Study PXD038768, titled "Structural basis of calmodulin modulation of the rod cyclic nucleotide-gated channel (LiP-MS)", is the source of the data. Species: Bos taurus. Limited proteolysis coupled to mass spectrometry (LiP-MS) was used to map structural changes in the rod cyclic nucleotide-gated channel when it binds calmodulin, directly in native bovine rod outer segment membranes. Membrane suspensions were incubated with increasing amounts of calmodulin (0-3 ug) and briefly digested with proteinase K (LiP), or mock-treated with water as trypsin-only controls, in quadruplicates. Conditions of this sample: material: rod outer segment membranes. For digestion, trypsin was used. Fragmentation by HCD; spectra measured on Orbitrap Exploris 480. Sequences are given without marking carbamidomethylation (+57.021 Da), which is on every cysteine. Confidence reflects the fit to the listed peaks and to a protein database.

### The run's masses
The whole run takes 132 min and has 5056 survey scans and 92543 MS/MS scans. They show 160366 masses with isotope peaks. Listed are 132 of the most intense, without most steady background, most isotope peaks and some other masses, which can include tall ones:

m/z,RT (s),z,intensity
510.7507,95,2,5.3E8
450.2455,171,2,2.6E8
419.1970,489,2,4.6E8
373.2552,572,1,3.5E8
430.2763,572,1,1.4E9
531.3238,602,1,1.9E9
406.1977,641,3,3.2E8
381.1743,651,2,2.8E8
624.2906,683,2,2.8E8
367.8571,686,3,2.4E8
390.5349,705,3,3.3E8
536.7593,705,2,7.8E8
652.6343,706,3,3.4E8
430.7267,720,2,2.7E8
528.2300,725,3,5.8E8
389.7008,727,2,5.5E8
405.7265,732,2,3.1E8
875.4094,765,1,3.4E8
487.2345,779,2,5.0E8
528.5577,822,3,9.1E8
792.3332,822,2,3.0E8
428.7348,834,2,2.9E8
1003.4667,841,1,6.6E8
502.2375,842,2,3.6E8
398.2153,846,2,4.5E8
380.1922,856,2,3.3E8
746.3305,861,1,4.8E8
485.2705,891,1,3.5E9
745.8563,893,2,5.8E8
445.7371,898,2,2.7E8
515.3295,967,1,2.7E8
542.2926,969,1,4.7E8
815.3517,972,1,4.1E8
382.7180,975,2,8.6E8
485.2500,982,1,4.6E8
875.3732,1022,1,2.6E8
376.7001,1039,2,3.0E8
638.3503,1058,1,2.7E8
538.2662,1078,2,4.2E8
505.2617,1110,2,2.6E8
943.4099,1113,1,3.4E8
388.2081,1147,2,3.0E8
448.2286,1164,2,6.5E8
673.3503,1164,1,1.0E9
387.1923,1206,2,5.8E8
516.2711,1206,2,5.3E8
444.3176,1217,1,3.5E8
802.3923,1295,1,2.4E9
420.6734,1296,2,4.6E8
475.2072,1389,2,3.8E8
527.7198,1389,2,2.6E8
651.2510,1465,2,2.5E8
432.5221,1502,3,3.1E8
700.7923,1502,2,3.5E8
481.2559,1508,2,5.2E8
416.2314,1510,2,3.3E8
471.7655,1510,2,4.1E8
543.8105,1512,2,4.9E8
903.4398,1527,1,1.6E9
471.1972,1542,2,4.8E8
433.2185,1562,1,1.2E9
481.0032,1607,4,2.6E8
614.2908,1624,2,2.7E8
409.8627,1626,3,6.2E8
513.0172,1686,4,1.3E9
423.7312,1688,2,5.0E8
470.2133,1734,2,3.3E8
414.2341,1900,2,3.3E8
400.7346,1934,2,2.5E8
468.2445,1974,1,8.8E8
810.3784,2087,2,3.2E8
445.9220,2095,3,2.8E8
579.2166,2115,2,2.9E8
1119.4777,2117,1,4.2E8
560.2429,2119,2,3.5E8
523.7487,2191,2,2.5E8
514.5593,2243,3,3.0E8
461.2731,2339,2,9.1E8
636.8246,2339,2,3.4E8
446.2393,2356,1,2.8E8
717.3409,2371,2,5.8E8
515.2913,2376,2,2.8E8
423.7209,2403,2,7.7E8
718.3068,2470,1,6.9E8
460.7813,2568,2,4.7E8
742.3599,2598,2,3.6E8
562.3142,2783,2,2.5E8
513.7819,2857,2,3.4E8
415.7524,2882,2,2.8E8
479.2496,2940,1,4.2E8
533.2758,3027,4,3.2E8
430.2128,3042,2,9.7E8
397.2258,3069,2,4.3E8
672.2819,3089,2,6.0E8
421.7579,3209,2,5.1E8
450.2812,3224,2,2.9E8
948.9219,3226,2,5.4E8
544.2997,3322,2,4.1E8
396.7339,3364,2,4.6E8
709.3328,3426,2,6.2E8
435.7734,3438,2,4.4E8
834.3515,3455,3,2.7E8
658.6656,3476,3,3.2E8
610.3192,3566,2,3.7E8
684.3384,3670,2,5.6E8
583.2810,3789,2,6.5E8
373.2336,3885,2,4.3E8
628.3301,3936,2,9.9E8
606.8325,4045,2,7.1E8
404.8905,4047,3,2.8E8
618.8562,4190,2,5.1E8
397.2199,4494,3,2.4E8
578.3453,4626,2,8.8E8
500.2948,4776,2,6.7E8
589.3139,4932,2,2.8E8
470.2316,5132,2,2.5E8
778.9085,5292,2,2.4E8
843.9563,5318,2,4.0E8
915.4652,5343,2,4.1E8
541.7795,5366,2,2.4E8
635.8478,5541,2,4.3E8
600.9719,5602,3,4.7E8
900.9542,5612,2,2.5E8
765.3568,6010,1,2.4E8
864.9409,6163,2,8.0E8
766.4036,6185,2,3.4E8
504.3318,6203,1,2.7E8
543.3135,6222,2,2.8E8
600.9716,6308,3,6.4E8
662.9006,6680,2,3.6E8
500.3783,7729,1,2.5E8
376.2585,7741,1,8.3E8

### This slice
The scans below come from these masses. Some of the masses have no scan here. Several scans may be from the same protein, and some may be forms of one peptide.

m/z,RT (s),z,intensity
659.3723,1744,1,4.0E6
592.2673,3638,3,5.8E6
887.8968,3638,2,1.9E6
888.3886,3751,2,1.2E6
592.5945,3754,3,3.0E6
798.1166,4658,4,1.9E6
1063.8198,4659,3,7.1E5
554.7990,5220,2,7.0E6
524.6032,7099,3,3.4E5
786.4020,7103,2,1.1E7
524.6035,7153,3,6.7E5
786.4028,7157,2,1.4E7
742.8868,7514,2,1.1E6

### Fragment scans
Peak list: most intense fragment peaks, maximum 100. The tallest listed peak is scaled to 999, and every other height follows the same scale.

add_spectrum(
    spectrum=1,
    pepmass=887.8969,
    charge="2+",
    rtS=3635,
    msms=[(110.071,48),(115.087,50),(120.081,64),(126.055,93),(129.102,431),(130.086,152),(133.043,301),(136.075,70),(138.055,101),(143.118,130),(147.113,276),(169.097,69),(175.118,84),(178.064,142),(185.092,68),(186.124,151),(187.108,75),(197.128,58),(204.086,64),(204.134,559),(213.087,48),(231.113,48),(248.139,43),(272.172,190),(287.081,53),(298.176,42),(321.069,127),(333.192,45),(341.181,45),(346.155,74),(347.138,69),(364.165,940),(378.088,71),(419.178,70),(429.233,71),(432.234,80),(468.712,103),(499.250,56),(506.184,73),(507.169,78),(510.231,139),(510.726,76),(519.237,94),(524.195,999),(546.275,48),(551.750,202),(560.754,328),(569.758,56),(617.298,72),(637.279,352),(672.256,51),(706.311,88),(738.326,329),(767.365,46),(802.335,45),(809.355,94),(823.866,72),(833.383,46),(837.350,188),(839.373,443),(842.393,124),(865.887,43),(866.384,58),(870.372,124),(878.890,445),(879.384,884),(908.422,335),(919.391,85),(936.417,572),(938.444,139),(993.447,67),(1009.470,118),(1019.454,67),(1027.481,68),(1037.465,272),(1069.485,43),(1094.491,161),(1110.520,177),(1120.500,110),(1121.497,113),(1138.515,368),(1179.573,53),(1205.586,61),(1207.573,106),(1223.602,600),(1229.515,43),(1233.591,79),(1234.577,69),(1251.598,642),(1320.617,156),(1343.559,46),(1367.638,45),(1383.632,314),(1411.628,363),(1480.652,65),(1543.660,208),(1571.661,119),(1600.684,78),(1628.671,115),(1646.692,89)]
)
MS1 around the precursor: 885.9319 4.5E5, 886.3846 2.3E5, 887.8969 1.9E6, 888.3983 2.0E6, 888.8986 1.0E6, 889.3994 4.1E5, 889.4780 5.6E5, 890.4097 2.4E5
Fragment ions:
mz,ion
524.20,y4
364.17,y3
879.38,precursor-NH3 2+
1251.60,b10
1223.60,a10
936.42,b7
204.13,y2
878.89,precursor-H2O 2+
839.37,y7
129.10,y1-H2O
1138.52,b9
1411.63,b11
637.28,y5
908.42,a7
738.33,y6
560.75,b9-H2O 2+
1383.63,a11
133.04,Imm-C(cam)
147.11,y1
1037.47,b8
1543.66,a12
837.35,b6
1110.52,a9
130.09,y1-NH3
186.12,y2-H2O
938.44,y8
510.23,b8-H2O 2+
321.07,internal-CC
1571.66,b12
1009.47,a8
1628.67,b13
1121.50,b9-H2O iso1
1120.50,b9-H2O
468.71,b7 2+
809.36,a6
519.24,b8 2+
706.31,b5
919.39,b7-NH3
432.23,b3
1233.59,b10-H2O
507.17,y4-NH3
1600.68,a13
510.73,b8-NH3 2+
187.11,y2-NH3
346.16,y3-H2O
506.18,y4-H2O
617.30,b10-H2O 2+
823.87,y13 2+
378.09,internal-CCG
1234.58,b10-NH3
347.14,y3-NH3
1019.45,b8-H2O
120.08,Imm-F
569.76,b9 2+
546.28,b4
1343.56,y11
1229.52,y10
248.14,a2
1069.49,y9
Call: QFRNCMVTTLCCGK
How sure: very high
From: Rhodopsin (RHO, P02699)

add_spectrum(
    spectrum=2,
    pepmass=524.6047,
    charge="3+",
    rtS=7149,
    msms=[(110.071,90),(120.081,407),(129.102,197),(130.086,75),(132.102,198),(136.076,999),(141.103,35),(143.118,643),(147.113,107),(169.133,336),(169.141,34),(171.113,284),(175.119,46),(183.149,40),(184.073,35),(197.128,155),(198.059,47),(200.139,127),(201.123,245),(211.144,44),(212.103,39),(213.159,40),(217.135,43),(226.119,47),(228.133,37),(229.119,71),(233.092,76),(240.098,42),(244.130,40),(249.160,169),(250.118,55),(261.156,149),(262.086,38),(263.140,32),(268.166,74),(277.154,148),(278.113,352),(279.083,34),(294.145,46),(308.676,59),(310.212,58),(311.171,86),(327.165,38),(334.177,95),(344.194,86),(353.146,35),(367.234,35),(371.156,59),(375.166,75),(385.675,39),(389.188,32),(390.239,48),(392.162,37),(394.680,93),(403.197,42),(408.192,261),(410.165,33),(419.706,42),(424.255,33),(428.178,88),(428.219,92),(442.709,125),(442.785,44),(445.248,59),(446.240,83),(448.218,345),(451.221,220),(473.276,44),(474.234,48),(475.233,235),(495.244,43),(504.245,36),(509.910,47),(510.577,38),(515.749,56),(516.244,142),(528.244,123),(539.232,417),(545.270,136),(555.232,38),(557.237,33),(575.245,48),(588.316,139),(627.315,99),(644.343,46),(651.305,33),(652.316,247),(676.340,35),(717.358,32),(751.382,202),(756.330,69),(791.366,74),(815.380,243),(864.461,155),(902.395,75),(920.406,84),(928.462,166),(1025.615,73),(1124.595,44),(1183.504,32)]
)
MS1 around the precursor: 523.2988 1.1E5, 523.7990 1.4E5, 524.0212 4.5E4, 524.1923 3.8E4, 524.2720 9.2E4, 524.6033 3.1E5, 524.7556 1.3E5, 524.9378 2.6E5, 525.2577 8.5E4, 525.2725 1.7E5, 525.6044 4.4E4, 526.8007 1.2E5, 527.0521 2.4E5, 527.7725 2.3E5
Fragment ions:
mz,ion
136.08,Imm-Y
143.12,a2
539.23,y4
448.22,b4
171.11,b2
408.19,y3
652.32,y5
815.38,y6
475.23,y4-CH4SO
751.38,y6-CH4SO
129.10,y1-H2O
928.46,y7
864.46,y7-CH4SO
261.16,y2
588.32,y5-CH4SO
545.27,b5
528.24,b5-NH3
147.11,y1
627.32,b6-NH3
334.18,b3
311.17,internal-NPV
344.19,y3-CH4SO
375.17,internal-YNP
130.09,y1-NH3
310.21,internal-PVI
390.24,internal-IYI
474.23,internal-VYNP
644.34,b6
473.28,internal-PVIY
1124.60,y9
244.13,y2-NH3
555.23,internal-YIMM(ox)
424.26,internal-NPVI
Call: AVYNPVIYIMM(ox)NK
How sure: high
Also possible: AVYNPVIYIM(ox)MNK (very low)
These differ only in where the modification sits.
From: Rhodopsin (RHO, P02699)

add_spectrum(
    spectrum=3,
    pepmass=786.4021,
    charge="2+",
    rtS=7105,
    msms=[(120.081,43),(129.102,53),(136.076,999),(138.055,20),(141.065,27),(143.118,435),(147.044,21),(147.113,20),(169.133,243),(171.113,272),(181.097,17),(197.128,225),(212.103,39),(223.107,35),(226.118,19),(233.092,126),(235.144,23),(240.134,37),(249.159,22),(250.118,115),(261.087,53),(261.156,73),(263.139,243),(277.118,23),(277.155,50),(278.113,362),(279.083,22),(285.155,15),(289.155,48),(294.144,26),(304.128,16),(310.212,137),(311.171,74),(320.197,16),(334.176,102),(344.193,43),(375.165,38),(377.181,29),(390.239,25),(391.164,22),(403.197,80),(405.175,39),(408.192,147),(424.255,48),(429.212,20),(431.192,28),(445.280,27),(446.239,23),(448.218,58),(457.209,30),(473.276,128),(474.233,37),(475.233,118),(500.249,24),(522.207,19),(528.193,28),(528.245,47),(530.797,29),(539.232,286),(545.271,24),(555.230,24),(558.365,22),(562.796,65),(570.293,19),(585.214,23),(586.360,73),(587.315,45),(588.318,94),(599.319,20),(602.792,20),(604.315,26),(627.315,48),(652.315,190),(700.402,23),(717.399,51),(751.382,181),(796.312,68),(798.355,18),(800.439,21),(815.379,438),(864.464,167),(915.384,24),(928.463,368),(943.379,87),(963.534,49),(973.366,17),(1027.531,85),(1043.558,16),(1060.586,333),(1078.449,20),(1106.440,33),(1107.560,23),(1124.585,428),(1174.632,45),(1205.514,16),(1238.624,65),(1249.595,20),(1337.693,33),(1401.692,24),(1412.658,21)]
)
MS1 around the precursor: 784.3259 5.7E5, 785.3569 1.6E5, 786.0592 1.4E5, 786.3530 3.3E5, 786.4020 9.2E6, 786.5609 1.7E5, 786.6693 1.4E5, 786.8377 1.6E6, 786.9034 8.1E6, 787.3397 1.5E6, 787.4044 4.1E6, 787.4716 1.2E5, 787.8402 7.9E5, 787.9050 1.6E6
The same neutral mass as scan 2, in a different charge state. Recurring here: that scan's y1, y2, y3, y4, y5, y6, y7 and y9.
Fragment ions:
mz,ion
136.08,Imm-Y
815.38,y6
143.12,a2
1124.59,y9
928.46,y7
278.11,internal-YN
1060.59,y9-CH4SO
539.23,y4
171.11,b2
169.13,internal-PV-CO
263.14,internal-VY
197.13,internal-PV
652.32,y5
751.38,y6-CH4SO
864.46,y7-CH4SO
408.19,y3
310.21,internal-PVI
473.28,internal-PVIY
475.23,y4-CH4SO
250.12,internal-YN-CO
334.18,b3
588.32,y5-CH4SO
1027.53,y8
311.17,internal-NPV
261.16,y2
586.36,internal-PVIYI
1238.62,y10
562.80,y9 2+
448.22,b4
129.10,y1-H2O
717.40,internal-PVIYIM
277.16,internal-IY
963.53,y8-CH4SO
627.32,b6-NH3
424.26,internal-NPVI
528.25,b5-NH3
1174.63,y10-CH4SO
344.19,y3-CH4SO
212.10,internal-NP
375.17,internal-YNP
474.23,internal-VYNP
1337.69,y11-CH4SO
377.18,internal-VYN
530.80,y9-CH4SO 2+
431.19,b4-NH3
390.24,internal-IYI
545.27,b5
555.23,internal-YIMM(ox)
1401.69,y11
235.14,internal-VY-CO
1107.56,y9-NH3
279.08,internal-MM(ox)
391.16,y3-NH3
249.16,internal-IY-CO
147.11,y1
522.21,y4-NH3
798.36,y6-NH3
Call: AVYNPVIYIMM(ox)NK
How sure: very high
From: Rhodopsin (RHO, P02699)

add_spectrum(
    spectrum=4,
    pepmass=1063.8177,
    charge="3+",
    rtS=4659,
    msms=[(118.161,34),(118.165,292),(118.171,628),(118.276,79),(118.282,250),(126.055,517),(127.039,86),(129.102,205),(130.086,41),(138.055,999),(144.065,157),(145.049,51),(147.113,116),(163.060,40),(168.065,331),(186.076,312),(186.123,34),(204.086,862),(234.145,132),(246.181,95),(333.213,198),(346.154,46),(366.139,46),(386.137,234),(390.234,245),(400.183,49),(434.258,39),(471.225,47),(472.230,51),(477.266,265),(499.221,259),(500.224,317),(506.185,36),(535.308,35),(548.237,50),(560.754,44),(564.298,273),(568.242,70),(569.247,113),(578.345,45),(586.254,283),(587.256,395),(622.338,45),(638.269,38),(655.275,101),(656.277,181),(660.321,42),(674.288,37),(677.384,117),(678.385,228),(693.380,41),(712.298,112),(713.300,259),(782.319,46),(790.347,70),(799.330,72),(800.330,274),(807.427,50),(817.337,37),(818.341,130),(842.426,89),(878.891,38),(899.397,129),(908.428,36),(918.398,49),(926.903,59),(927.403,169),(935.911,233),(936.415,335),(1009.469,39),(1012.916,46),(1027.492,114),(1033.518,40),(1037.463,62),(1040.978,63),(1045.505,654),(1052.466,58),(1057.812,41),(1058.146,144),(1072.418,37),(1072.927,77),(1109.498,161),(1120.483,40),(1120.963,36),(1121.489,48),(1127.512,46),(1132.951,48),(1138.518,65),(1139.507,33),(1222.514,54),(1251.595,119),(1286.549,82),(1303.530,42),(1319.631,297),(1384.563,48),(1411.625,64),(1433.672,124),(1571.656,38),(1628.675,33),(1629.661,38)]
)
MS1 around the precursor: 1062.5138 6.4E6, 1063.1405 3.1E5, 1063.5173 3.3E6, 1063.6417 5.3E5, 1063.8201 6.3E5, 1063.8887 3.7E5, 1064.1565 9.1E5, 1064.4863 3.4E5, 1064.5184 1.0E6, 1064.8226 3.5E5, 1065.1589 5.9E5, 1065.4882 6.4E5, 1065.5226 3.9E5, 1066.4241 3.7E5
Compared with scan 1, the neutral mass is about 1414.65 Da heavier. The peaks in common include that scan's b7, b8, b9, b10, b11, b12, b13 and y1.
Fragment ions:
mz,ion
936.42,b7
1319.63,y13
935.91,b15 2+
129.10,y1-H2O
333.21,y3
927.40,b15-NH3 2+
1109.50,y11
1058.15,precursor-NH3 3+
234.15,y2
1433.67,y14
1251.60,b10
147.11,y1
1138.52,b9
1411.63,b11
1040.98,b17 2+
1037.46,b8
926.90,b15-H2O 2+
1052.47,y10
918.40,b7-H2O
1121.49,b9-NH3
1127.51,y21 2+
346.15,internal-CGK
622.34,y6
560.75,b9-H2O 2+
660.32,y13 2+
1057.81,precursor-H2O 3+
693.38,y7
130.09,y1-NH3
434.26,y4
1009.47,a8
878.89,b14 2+
1571.66,b12
506.19,internal-CCGK
535.31,y5
1628.68,b13
Call: QFRNCMVTTLCCGKNPLGDDEASTTVSK
How sure: very high
From: Rhodopsin (RHO, P02699)

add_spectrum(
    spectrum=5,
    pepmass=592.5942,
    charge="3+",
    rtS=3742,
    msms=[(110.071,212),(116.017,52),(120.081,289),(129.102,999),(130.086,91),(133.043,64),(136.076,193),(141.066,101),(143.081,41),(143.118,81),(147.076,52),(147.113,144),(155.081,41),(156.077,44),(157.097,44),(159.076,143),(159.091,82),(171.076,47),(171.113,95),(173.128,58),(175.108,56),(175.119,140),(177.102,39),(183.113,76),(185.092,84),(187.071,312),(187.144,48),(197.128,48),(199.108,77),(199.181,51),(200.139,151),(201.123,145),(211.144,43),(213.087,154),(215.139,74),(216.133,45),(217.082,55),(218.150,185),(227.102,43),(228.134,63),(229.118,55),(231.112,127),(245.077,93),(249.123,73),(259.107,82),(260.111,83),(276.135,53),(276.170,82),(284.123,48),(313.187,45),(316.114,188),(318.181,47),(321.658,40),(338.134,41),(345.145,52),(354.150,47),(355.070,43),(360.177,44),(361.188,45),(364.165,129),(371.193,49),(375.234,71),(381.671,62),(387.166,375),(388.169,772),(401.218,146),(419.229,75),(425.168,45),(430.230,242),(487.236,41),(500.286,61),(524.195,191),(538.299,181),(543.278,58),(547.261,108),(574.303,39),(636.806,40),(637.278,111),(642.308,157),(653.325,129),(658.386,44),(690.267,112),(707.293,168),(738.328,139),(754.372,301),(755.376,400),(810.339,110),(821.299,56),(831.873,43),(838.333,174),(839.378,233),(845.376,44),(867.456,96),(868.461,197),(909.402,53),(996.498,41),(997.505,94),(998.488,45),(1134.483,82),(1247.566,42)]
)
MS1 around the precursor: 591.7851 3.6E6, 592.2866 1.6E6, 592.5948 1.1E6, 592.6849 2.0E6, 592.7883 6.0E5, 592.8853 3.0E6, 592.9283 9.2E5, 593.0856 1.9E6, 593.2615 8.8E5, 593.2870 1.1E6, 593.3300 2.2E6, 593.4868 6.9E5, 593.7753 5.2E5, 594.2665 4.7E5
Compared with scan 1, the neutral mass is about 0.98 Da heavier. Shared peaks include that scan's y1, y3, y4, y5, y6 and y7. Moved by the same mass: that scan's b4 to 547.26, b5 to 707.29, b6 to 838.33.
Fragment ions:
mz,ion
129.10,y1-H2O
120.08,Imm-F
839.38,y7
524.20,y4
838.33,b6
707.29,b5
147.11,y1
738.33,y6
364.17,y3
690.27,b5-NH3
637.28,y5
810.34,a6
547.26,b4
130.09,y1-NH3
259.11,b2-NH3
133.04,Imm-C(cam)
276.14,b2
345.15,b5-H2O 2+
354.15,b5 2+
Call: QFRN(deam)CMVTTLCCGK
How sure: high
From: Rhodopsin (RHO, P02699)

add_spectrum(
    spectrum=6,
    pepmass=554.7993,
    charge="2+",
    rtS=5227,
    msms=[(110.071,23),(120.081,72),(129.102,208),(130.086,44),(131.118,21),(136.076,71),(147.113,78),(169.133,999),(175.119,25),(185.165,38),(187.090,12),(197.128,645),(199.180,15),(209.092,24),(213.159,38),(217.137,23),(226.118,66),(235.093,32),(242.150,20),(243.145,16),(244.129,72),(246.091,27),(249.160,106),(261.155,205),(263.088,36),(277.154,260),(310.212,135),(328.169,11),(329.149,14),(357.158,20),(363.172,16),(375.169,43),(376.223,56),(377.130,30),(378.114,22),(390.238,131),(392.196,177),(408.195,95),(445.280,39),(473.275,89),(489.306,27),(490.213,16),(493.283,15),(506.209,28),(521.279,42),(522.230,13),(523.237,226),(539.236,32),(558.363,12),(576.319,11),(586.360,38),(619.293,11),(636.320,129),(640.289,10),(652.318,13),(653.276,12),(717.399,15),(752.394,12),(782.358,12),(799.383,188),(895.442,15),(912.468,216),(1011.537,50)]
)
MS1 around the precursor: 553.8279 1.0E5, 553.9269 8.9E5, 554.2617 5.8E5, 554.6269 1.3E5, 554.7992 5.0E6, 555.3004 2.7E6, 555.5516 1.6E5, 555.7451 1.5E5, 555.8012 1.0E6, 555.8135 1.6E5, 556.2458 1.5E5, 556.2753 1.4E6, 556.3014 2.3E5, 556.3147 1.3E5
Fragment ions:
mz,ion
169.13,a2
197.13,b2
277.15,internal-IY
523.24,y4
912.47,y7
129.10,y1-H2O
261.16,y2
799.38,y6
392.20,y3
310.21,b3
390.24,internal-IYI
636.32,y5
249.16,internal-IY-CO
408.20,internal-YIM
473.28,b4
147.11,y1
244.13,y2-NH3
136.08,Imm-Y
376.22,internal-VIY
1011.54,y8
130.09,y1-NH3
375.17,y3-NH3
521.28,internal-IYIM
445.28,a4
213.16,internal-VI
185.17,internal-VI-CO
586.36,b5
263.09,internal-MM
235.09,internal-MM-CO
539.24,internal-YIMM
377.13,internal-MMN
506.21,y4-NH3
246.09,internal-MN
489.31,internal-VIYI
243.15,y2-H2O
490.21,internal-IMMN
895.44,y7-NH3
717.40,b6
782.36,y6-NH3
558.36,a5
619.29,y5-NH3
Call: PVIYIMMNK
How sure: very high
From: Rhodopsin (RHO, P02699)

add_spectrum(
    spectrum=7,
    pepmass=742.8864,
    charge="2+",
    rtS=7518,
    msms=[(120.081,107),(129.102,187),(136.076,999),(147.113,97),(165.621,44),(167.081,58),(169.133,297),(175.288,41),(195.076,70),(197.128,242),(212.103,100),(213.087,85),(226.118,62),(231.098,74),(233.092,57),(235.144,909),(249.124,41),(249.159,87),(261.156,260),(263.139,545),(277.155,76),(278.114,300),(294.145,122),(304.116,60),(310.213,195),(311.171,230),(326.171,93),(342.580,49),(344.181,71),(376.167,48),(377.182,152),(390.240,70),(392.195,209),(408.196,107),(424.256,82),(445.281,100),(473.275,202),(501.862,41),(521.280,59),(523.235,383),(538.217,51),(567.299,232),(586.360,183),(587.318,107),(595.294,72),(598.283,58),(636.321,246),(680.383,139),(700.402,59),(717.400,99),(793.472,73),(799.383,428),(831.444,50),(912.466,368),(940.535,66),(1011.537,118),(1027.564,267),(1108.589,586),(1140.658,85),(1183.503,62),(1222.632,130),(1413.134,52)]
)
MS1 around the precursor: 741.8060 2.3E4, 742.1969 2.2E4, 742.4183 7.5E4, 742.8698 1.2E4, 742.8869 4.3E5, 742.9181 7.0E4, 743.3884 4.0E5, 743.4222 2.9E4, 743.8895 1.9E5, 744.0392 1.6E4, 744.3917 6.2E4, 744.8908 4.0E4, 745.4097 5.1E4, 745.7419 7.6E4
Compared with scan 6, this peptide measures about 376.17 Da heavier. The peaks in common include that scan's y1, y2, y3, y4, y5, y6, y7 and y8.
Fragment ions:
mz,ion
136.08,Imm-Y
235.14,a2
1108.59,y9
263.14,b2
799.38,y6
523.24,y4
912.47,y7
278.11,internal-YN
169.13,internal-PV-CO
261.16,y2
636.32,y5
197.13,internal-PV
311.17,internal-NPV
392.20,y3
473.28,internal-PVIY
310.21,internal-PVI
129.10,y1-H2O
586.36,internal-PVIYI
377.18,b3
1222.63,y10
1011.54,y8
408.20,internal-YIM
212.10,internal-NP
717.40,internal-PVIYIM
147.11,y1
249.16,internal-IY-CO
424.26,internal-NPVI
277.16,internal-IY
390.24,internal-IYI
521.28,internal-IYIM
831.44,b7-H2O
Call: VYNPVIYIMMNK
How sure: very high
From: Rhodopsin (RHO, P02699)

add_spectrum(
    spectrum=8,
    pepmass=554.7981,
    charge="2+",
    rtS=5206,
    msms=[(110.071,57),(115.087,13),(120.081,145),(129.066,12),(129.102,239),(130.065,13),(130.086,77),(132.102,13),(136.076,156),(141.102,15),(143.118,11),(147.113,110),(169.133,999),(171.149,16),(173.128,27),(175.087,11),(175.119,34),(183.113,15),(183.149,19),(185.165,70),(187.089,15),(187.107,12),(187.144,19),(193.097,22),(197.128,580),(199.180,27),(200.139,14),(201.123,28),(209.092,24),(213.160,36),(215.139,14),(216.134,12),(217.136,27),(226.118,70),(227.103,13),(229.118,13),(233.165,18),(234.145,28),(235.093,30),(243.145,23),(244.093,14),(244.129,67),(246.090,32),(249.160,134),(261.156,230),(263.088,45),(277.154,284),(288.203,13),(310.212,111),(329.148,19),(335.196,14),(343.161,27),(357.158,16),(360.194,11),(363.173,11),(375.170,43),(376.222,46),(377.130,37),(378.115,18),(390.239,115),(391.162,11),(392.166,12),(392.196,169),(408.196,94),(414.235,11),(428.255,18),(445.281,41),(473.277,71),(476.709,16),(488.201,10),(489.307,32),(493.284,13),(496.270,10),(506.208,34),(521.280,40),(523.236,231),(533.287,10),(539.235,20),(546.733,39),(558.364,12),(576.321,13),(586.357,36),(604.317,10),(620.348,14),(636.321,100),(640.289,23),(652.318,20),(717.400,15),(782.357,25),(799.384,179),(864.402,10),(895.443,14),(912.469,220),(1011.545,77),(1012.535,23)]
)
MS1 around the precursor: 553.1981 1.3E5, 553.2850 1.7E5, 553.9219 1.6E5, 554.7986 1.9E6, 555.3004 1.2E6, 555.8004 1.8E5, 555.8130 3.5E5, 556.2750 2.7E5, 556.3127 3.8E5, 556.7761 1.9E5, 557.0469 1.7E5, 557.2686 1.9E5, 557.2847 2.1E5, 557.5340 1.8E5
Same precursor as scan 6 and at about the same time. The peaks in common include that scan's y1, y2, y3, y4, y5, y6, y7 and y8.
Fragment ions:
mz,ion
169.13,a2
197.13,b2
277.15,internal-IY
129.10,y1-H2O
523.24,y4
261.16,y2
912.47,y7
799.38,y6
392.20,y3
136.08,Imm-Y
249.16,internal-IY-CO
390.24,internal-IYI
310.21,b3
147.11,y1
636.32,y5
408.20,internal-YIM
130.09,y1-NH3
1011.55,y8
473.28,b4
185.17,internal-VI-CO
244.13,y2-NH3
376.22,internal-VIY
263.09,internal-MM
375.17,y3-NH3
445.28,a4
521.28,internal-IYIM
377.13,internal-MMN
213.16,internal-VI
586.36,b5
506.21,y4-NH3
489.31,internal-VIYI
246.09,internal-MN
235.09,internal-MM-CO
782.36,y6-NH3
243.15,y2-H2O
539.24,internal-YIMM
717.40,b6
895.44,y7-NH3
558.36,a5
Call: PVIYIMMNK
How sure: very high
From: Rhodopsin (RHO, P02699)

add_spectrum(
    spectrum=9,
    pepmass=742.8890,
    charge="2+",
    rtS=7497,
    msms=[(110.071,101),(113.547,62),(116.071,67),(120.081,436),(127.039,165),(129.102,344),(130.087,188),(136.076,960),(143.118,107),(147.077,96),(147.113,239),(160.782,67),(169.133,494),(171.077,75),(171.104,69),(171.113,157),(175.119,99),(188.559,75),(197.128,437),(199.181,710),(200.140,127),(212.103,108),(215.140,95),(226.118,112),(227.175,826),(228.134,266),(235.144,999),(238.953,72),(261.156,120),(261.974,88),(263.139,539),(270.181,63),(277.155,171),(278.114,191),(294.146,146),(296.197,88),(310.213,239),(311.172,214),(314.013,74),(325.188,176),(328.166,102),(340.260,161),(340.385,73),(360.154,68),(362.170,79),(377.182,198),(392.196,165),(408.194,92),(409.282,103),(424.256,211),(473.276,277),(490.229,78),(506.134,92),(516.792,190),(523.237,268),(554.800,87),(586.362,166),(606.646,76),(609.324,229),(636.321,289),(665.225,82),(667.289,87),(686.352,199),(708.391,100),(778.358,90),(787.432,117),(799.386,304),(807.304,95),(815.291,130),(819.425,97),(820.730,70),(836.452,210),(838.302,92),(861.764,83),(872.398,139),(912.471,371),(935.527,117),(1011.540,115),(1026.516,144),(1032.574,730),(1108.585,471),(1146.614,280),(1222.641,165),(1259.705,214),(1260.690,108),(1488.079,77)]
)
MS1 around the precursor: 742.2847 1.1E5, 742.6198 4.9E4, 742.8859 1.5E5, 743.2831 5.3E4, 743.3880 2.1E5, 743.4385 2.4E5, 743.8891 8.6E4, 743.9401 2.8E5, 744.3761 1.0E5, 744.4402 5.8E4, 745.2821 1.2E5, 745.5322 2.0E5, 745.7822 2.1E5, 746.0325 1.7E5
The same precursor as scan 7 and at about the same time. Shared peaks include that scan's y3, y4, y5, y6, y7, y8, y9 and y10.
Fragment ions:
mz,ion
235.14,a2
136.08,Imm-Y
263.14,b2
1108.59,y9
912.47,y7
129.10,y1-H2O
799.39,y6
636.32,y5
473.28,internal-PVIY
523.24,y4
147.11,y1
310.21,internal-PVI
311.17,internal-NPV
424.26,internal-NPVI
377.18,b3
130.09,y1-NH3
586.36,internal-PVIYI
392.20,y3
1222.64,y10
261.16,y2
1011.54,y8
408.19,internal-YIM
554.80,y9 2+
360.15,b3-NH3
Call: VYNPVIYIMMNK
How sure: very high
From: Rhodopsin (RHO, P02699)

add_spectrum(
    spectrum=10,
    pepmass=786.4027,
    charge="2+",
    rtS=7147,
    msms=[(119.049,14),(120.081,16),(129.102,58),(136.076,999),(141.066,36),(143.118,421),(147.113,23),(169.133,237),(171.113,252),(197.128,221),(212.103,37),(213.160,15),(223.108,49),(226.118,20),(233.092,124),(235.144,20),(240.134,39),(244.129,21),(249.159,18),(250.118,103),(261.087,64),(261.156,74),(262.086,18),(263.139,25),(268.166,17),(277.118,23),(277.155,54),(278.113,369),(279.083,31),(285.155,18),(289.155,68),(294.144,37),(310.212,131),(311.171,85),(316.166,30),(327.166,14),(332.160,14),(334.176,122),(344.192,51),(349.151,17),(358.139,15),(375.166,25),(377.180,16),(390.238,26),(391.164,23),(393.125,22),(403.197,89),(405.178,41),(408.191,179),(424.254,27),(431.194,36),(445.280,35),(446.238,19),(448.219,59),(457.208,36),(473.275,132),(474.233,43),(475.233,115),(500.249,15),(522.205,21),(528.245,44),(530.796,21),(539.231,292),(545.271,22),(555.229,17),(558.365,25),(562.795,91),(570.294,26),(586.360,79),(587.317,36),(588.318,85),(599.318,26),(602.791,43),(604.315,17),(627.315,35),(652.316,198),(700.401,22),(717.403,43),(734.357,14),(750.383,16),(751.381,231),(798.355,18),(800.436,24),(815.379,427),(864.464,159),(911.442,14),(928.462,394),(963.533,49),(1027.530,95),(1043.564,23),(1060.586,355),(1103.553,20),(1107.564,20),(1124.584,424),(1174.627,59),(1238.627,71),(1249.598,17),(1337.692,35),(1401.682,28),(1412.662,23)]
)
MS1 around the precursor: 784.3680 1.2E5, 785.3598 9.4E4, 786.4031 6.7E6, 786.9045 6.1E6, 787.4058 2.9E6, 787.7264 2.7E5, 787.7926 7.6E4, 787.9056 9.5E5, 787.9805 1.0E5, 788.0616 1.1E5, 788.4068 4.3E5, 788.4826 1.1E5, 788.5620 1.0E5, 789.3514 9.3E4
The same precursor as scan 3. The peaks in common include scan 3's y5, y6, y7, y8, y9, y9 2+, y10 and y11.
Fragment ions:
mz,ion
136.08,Imm-Y
815.38,y6
1124.58,y9
143.12,a2
928.46,y7
278.11,internal-YN
1060.59,y9-CH4SO
539.23,y4
171.11,b2
169.13,internal-PV-CO
751.38,y6-CH4SO
197.13,internal-PV
652.32,y5
408.19,y3
864.46,y7-CH4SO
473.28,internal-PVIY
310.21,internal-PVI
334.18,b3
475.23,y4-CH4SO
250.12,internal-YN-CO
1027.53,y8
562.80,y9 2+
311.17,internal-NPV
588.32,y5-CH4SO
586.36,internal-PVIYI
261.16,y2
1238.63,y10
1174.63,y10-CH4SO
448.22,b4
129.10,y1-H2O
277.16,internal-IY
344.19,y3-CH4SO
963.53,y8-CH4SO
528.25,b5-NH3
717.40,internal-PVIYIM
474.23,internal-VYNP
212.10,internal-NP
431.19,b4-NH3
627.32,b6-NH3
1337.69,y11-CH4SO
279.08,internal-MM(ox)
316.17,b3-H2O
1401.68,y11
424.25,internal-NPVI
390.24,internal-IYI
375.17,internal-YNP
263.14,internal-VY
147.11,y1
391.16,y3-NH3
545.27,b5
393.13,internal-MM(ox)N
522.21,y4-NH3
244.13,y2-NH3
530.80,y9-CH4SO 2+
235.14,internal-VY-CO
1107.56,y9-NH3
798.36,y6-NH3
249.16,internal-IY-CO
262.09,internal-M(ox)N
555.23,internal-YIMM(ox)
377.18,internal-VYN
213.16,internal-VI
911.44,y7-NH3
Call: AVYNPVIYIMM(ox)NK
How sure: very high
From: Rhodopsin (RHO, P02699)

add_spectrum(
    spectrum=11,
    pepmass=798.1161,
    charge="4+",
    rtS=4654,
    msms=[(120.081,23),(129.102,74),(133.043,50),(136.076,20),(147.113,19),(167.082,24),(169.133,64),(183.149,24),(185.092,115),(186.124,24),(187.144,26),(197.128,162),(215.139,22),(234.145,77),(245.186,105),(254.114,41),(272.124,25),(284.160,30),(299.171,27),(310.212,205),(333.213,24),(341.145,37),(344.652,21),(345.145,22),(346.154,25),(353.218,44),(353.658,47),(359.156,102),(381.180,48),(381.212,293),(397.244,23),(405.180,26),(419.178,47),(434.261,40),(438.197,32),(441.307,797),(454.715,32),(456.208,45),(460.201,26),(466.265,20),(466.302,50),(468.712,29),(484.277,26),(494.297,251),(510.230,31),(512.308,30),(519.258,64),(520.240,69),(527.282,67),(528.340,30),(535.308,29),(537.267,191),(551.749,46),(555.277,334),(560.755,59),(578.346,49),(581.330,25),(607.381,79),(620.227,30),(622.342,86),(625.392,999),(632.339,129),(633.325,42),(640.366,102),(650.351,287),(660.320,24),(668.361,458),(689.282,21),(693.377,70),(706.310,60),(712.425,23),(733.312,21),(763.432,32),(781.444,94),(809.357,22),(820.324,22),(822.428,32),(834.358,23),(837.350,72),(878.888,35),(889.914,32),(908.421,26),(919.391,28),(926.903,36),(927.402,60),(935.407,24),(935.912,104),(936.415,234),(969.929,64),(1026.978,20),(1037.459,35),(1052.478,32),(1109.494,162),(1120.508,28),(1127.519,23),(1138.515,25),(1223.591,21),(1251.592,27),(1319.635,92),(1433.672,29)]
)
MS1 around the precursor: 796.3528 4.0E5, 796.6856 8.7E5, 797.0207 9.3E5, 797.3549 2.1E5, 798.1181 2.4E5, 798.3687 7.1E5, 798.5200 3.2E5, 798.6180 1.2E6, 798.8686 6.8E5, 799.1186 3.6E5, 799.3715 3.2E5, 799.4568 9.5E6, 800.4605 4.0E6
Same neutral mass as scan 4, in a different charge state and at about the same time. The peaks in common include that scan's y6, y7, y10, y11, y13, y13 2+, y14 and y21 2+.
Fragment ions:
mz,ion
936.42,b7
1109.49,y11
935.91,b15 2+
1319.64,y13
622.34,y6
234.15,y2
129.10,y1-H2O
837.35,b6
693.38,y7
969.93,y18 2+
927.40,b15-NH3 2+
706.31,b5
560.76,b9-H2O 2+
133.04,Imm-C(cam)
419.18,b6 2+
353.66,b5 2+
434.26,y4
926.90,b15-H2O 2+
878.89,b14 2+
1037.46,b8
1052.48,y10
889.91,y17 2+
510.23,b8-H2O 2+
1433.67,y14
468.71,b7 2+
535.31,y5
1120.51,b9-H2O
1251.59,b10
908.42,a7
460.20,b7-NH3 2+
1138.52,b9
346.15,internal-CGK
333.21,y3
660.32,y13 2+
120.08,Imm-F
1127.52,y21 2+
820.32,b6-NH3
809.36,a6
345.15,b5-NH3 2+
689.28,b5-NH3
344.65,b5-H2O 2+
147.11,y1
Call: QFRNCMVTTLCCGKNPLGDDEASTTVSK
How sure: very high
From: Rhodopsin (RHO, P02699)

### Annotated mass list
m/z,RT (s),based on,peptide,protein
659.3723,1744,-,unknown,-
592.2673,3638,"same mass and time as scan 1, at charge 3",QFRNCMVTTLCCGK,RHO
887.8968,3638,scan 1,QFRNCMVTTLCCGK,RHO
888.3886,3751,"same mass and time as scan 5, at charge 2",QFRN(deam)CMVTTLCCGK,RHO
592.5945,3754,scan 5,QFRN(deam)CMVTTLCCGK,RHO
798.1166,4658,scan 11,QFRNCMVTTLCCGKNPLGDDEASTTVSK,RHO
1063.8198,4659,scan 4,QFRNCMVTTLCCGKNPLGDDEASTTVSK,RHO
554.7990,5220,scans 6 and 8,PVIYIMMNK,RHO
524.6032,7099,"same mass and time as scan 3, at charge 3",AVYNPVIYIMM(ox)NK,RHO
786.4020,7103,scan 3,AVYNPVIYIMM(ox)NK,RHO
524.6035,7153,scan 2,AVYNPVIYIMM(ox)NK (site uncertain),RHO
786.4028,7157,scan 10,AVYNPVIYIMM(ox)NK,RHO
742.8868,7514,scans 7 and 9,VYNPVIYIMMNK,RHO

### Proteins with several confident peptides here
- Scans 1, 2, 3, 4, 5, 6, 7, 8, 9, 10 and 11: 5 peptides of Rhodopsin (RHO, P02699). These scans cover residues 299-339 of its 348 residues.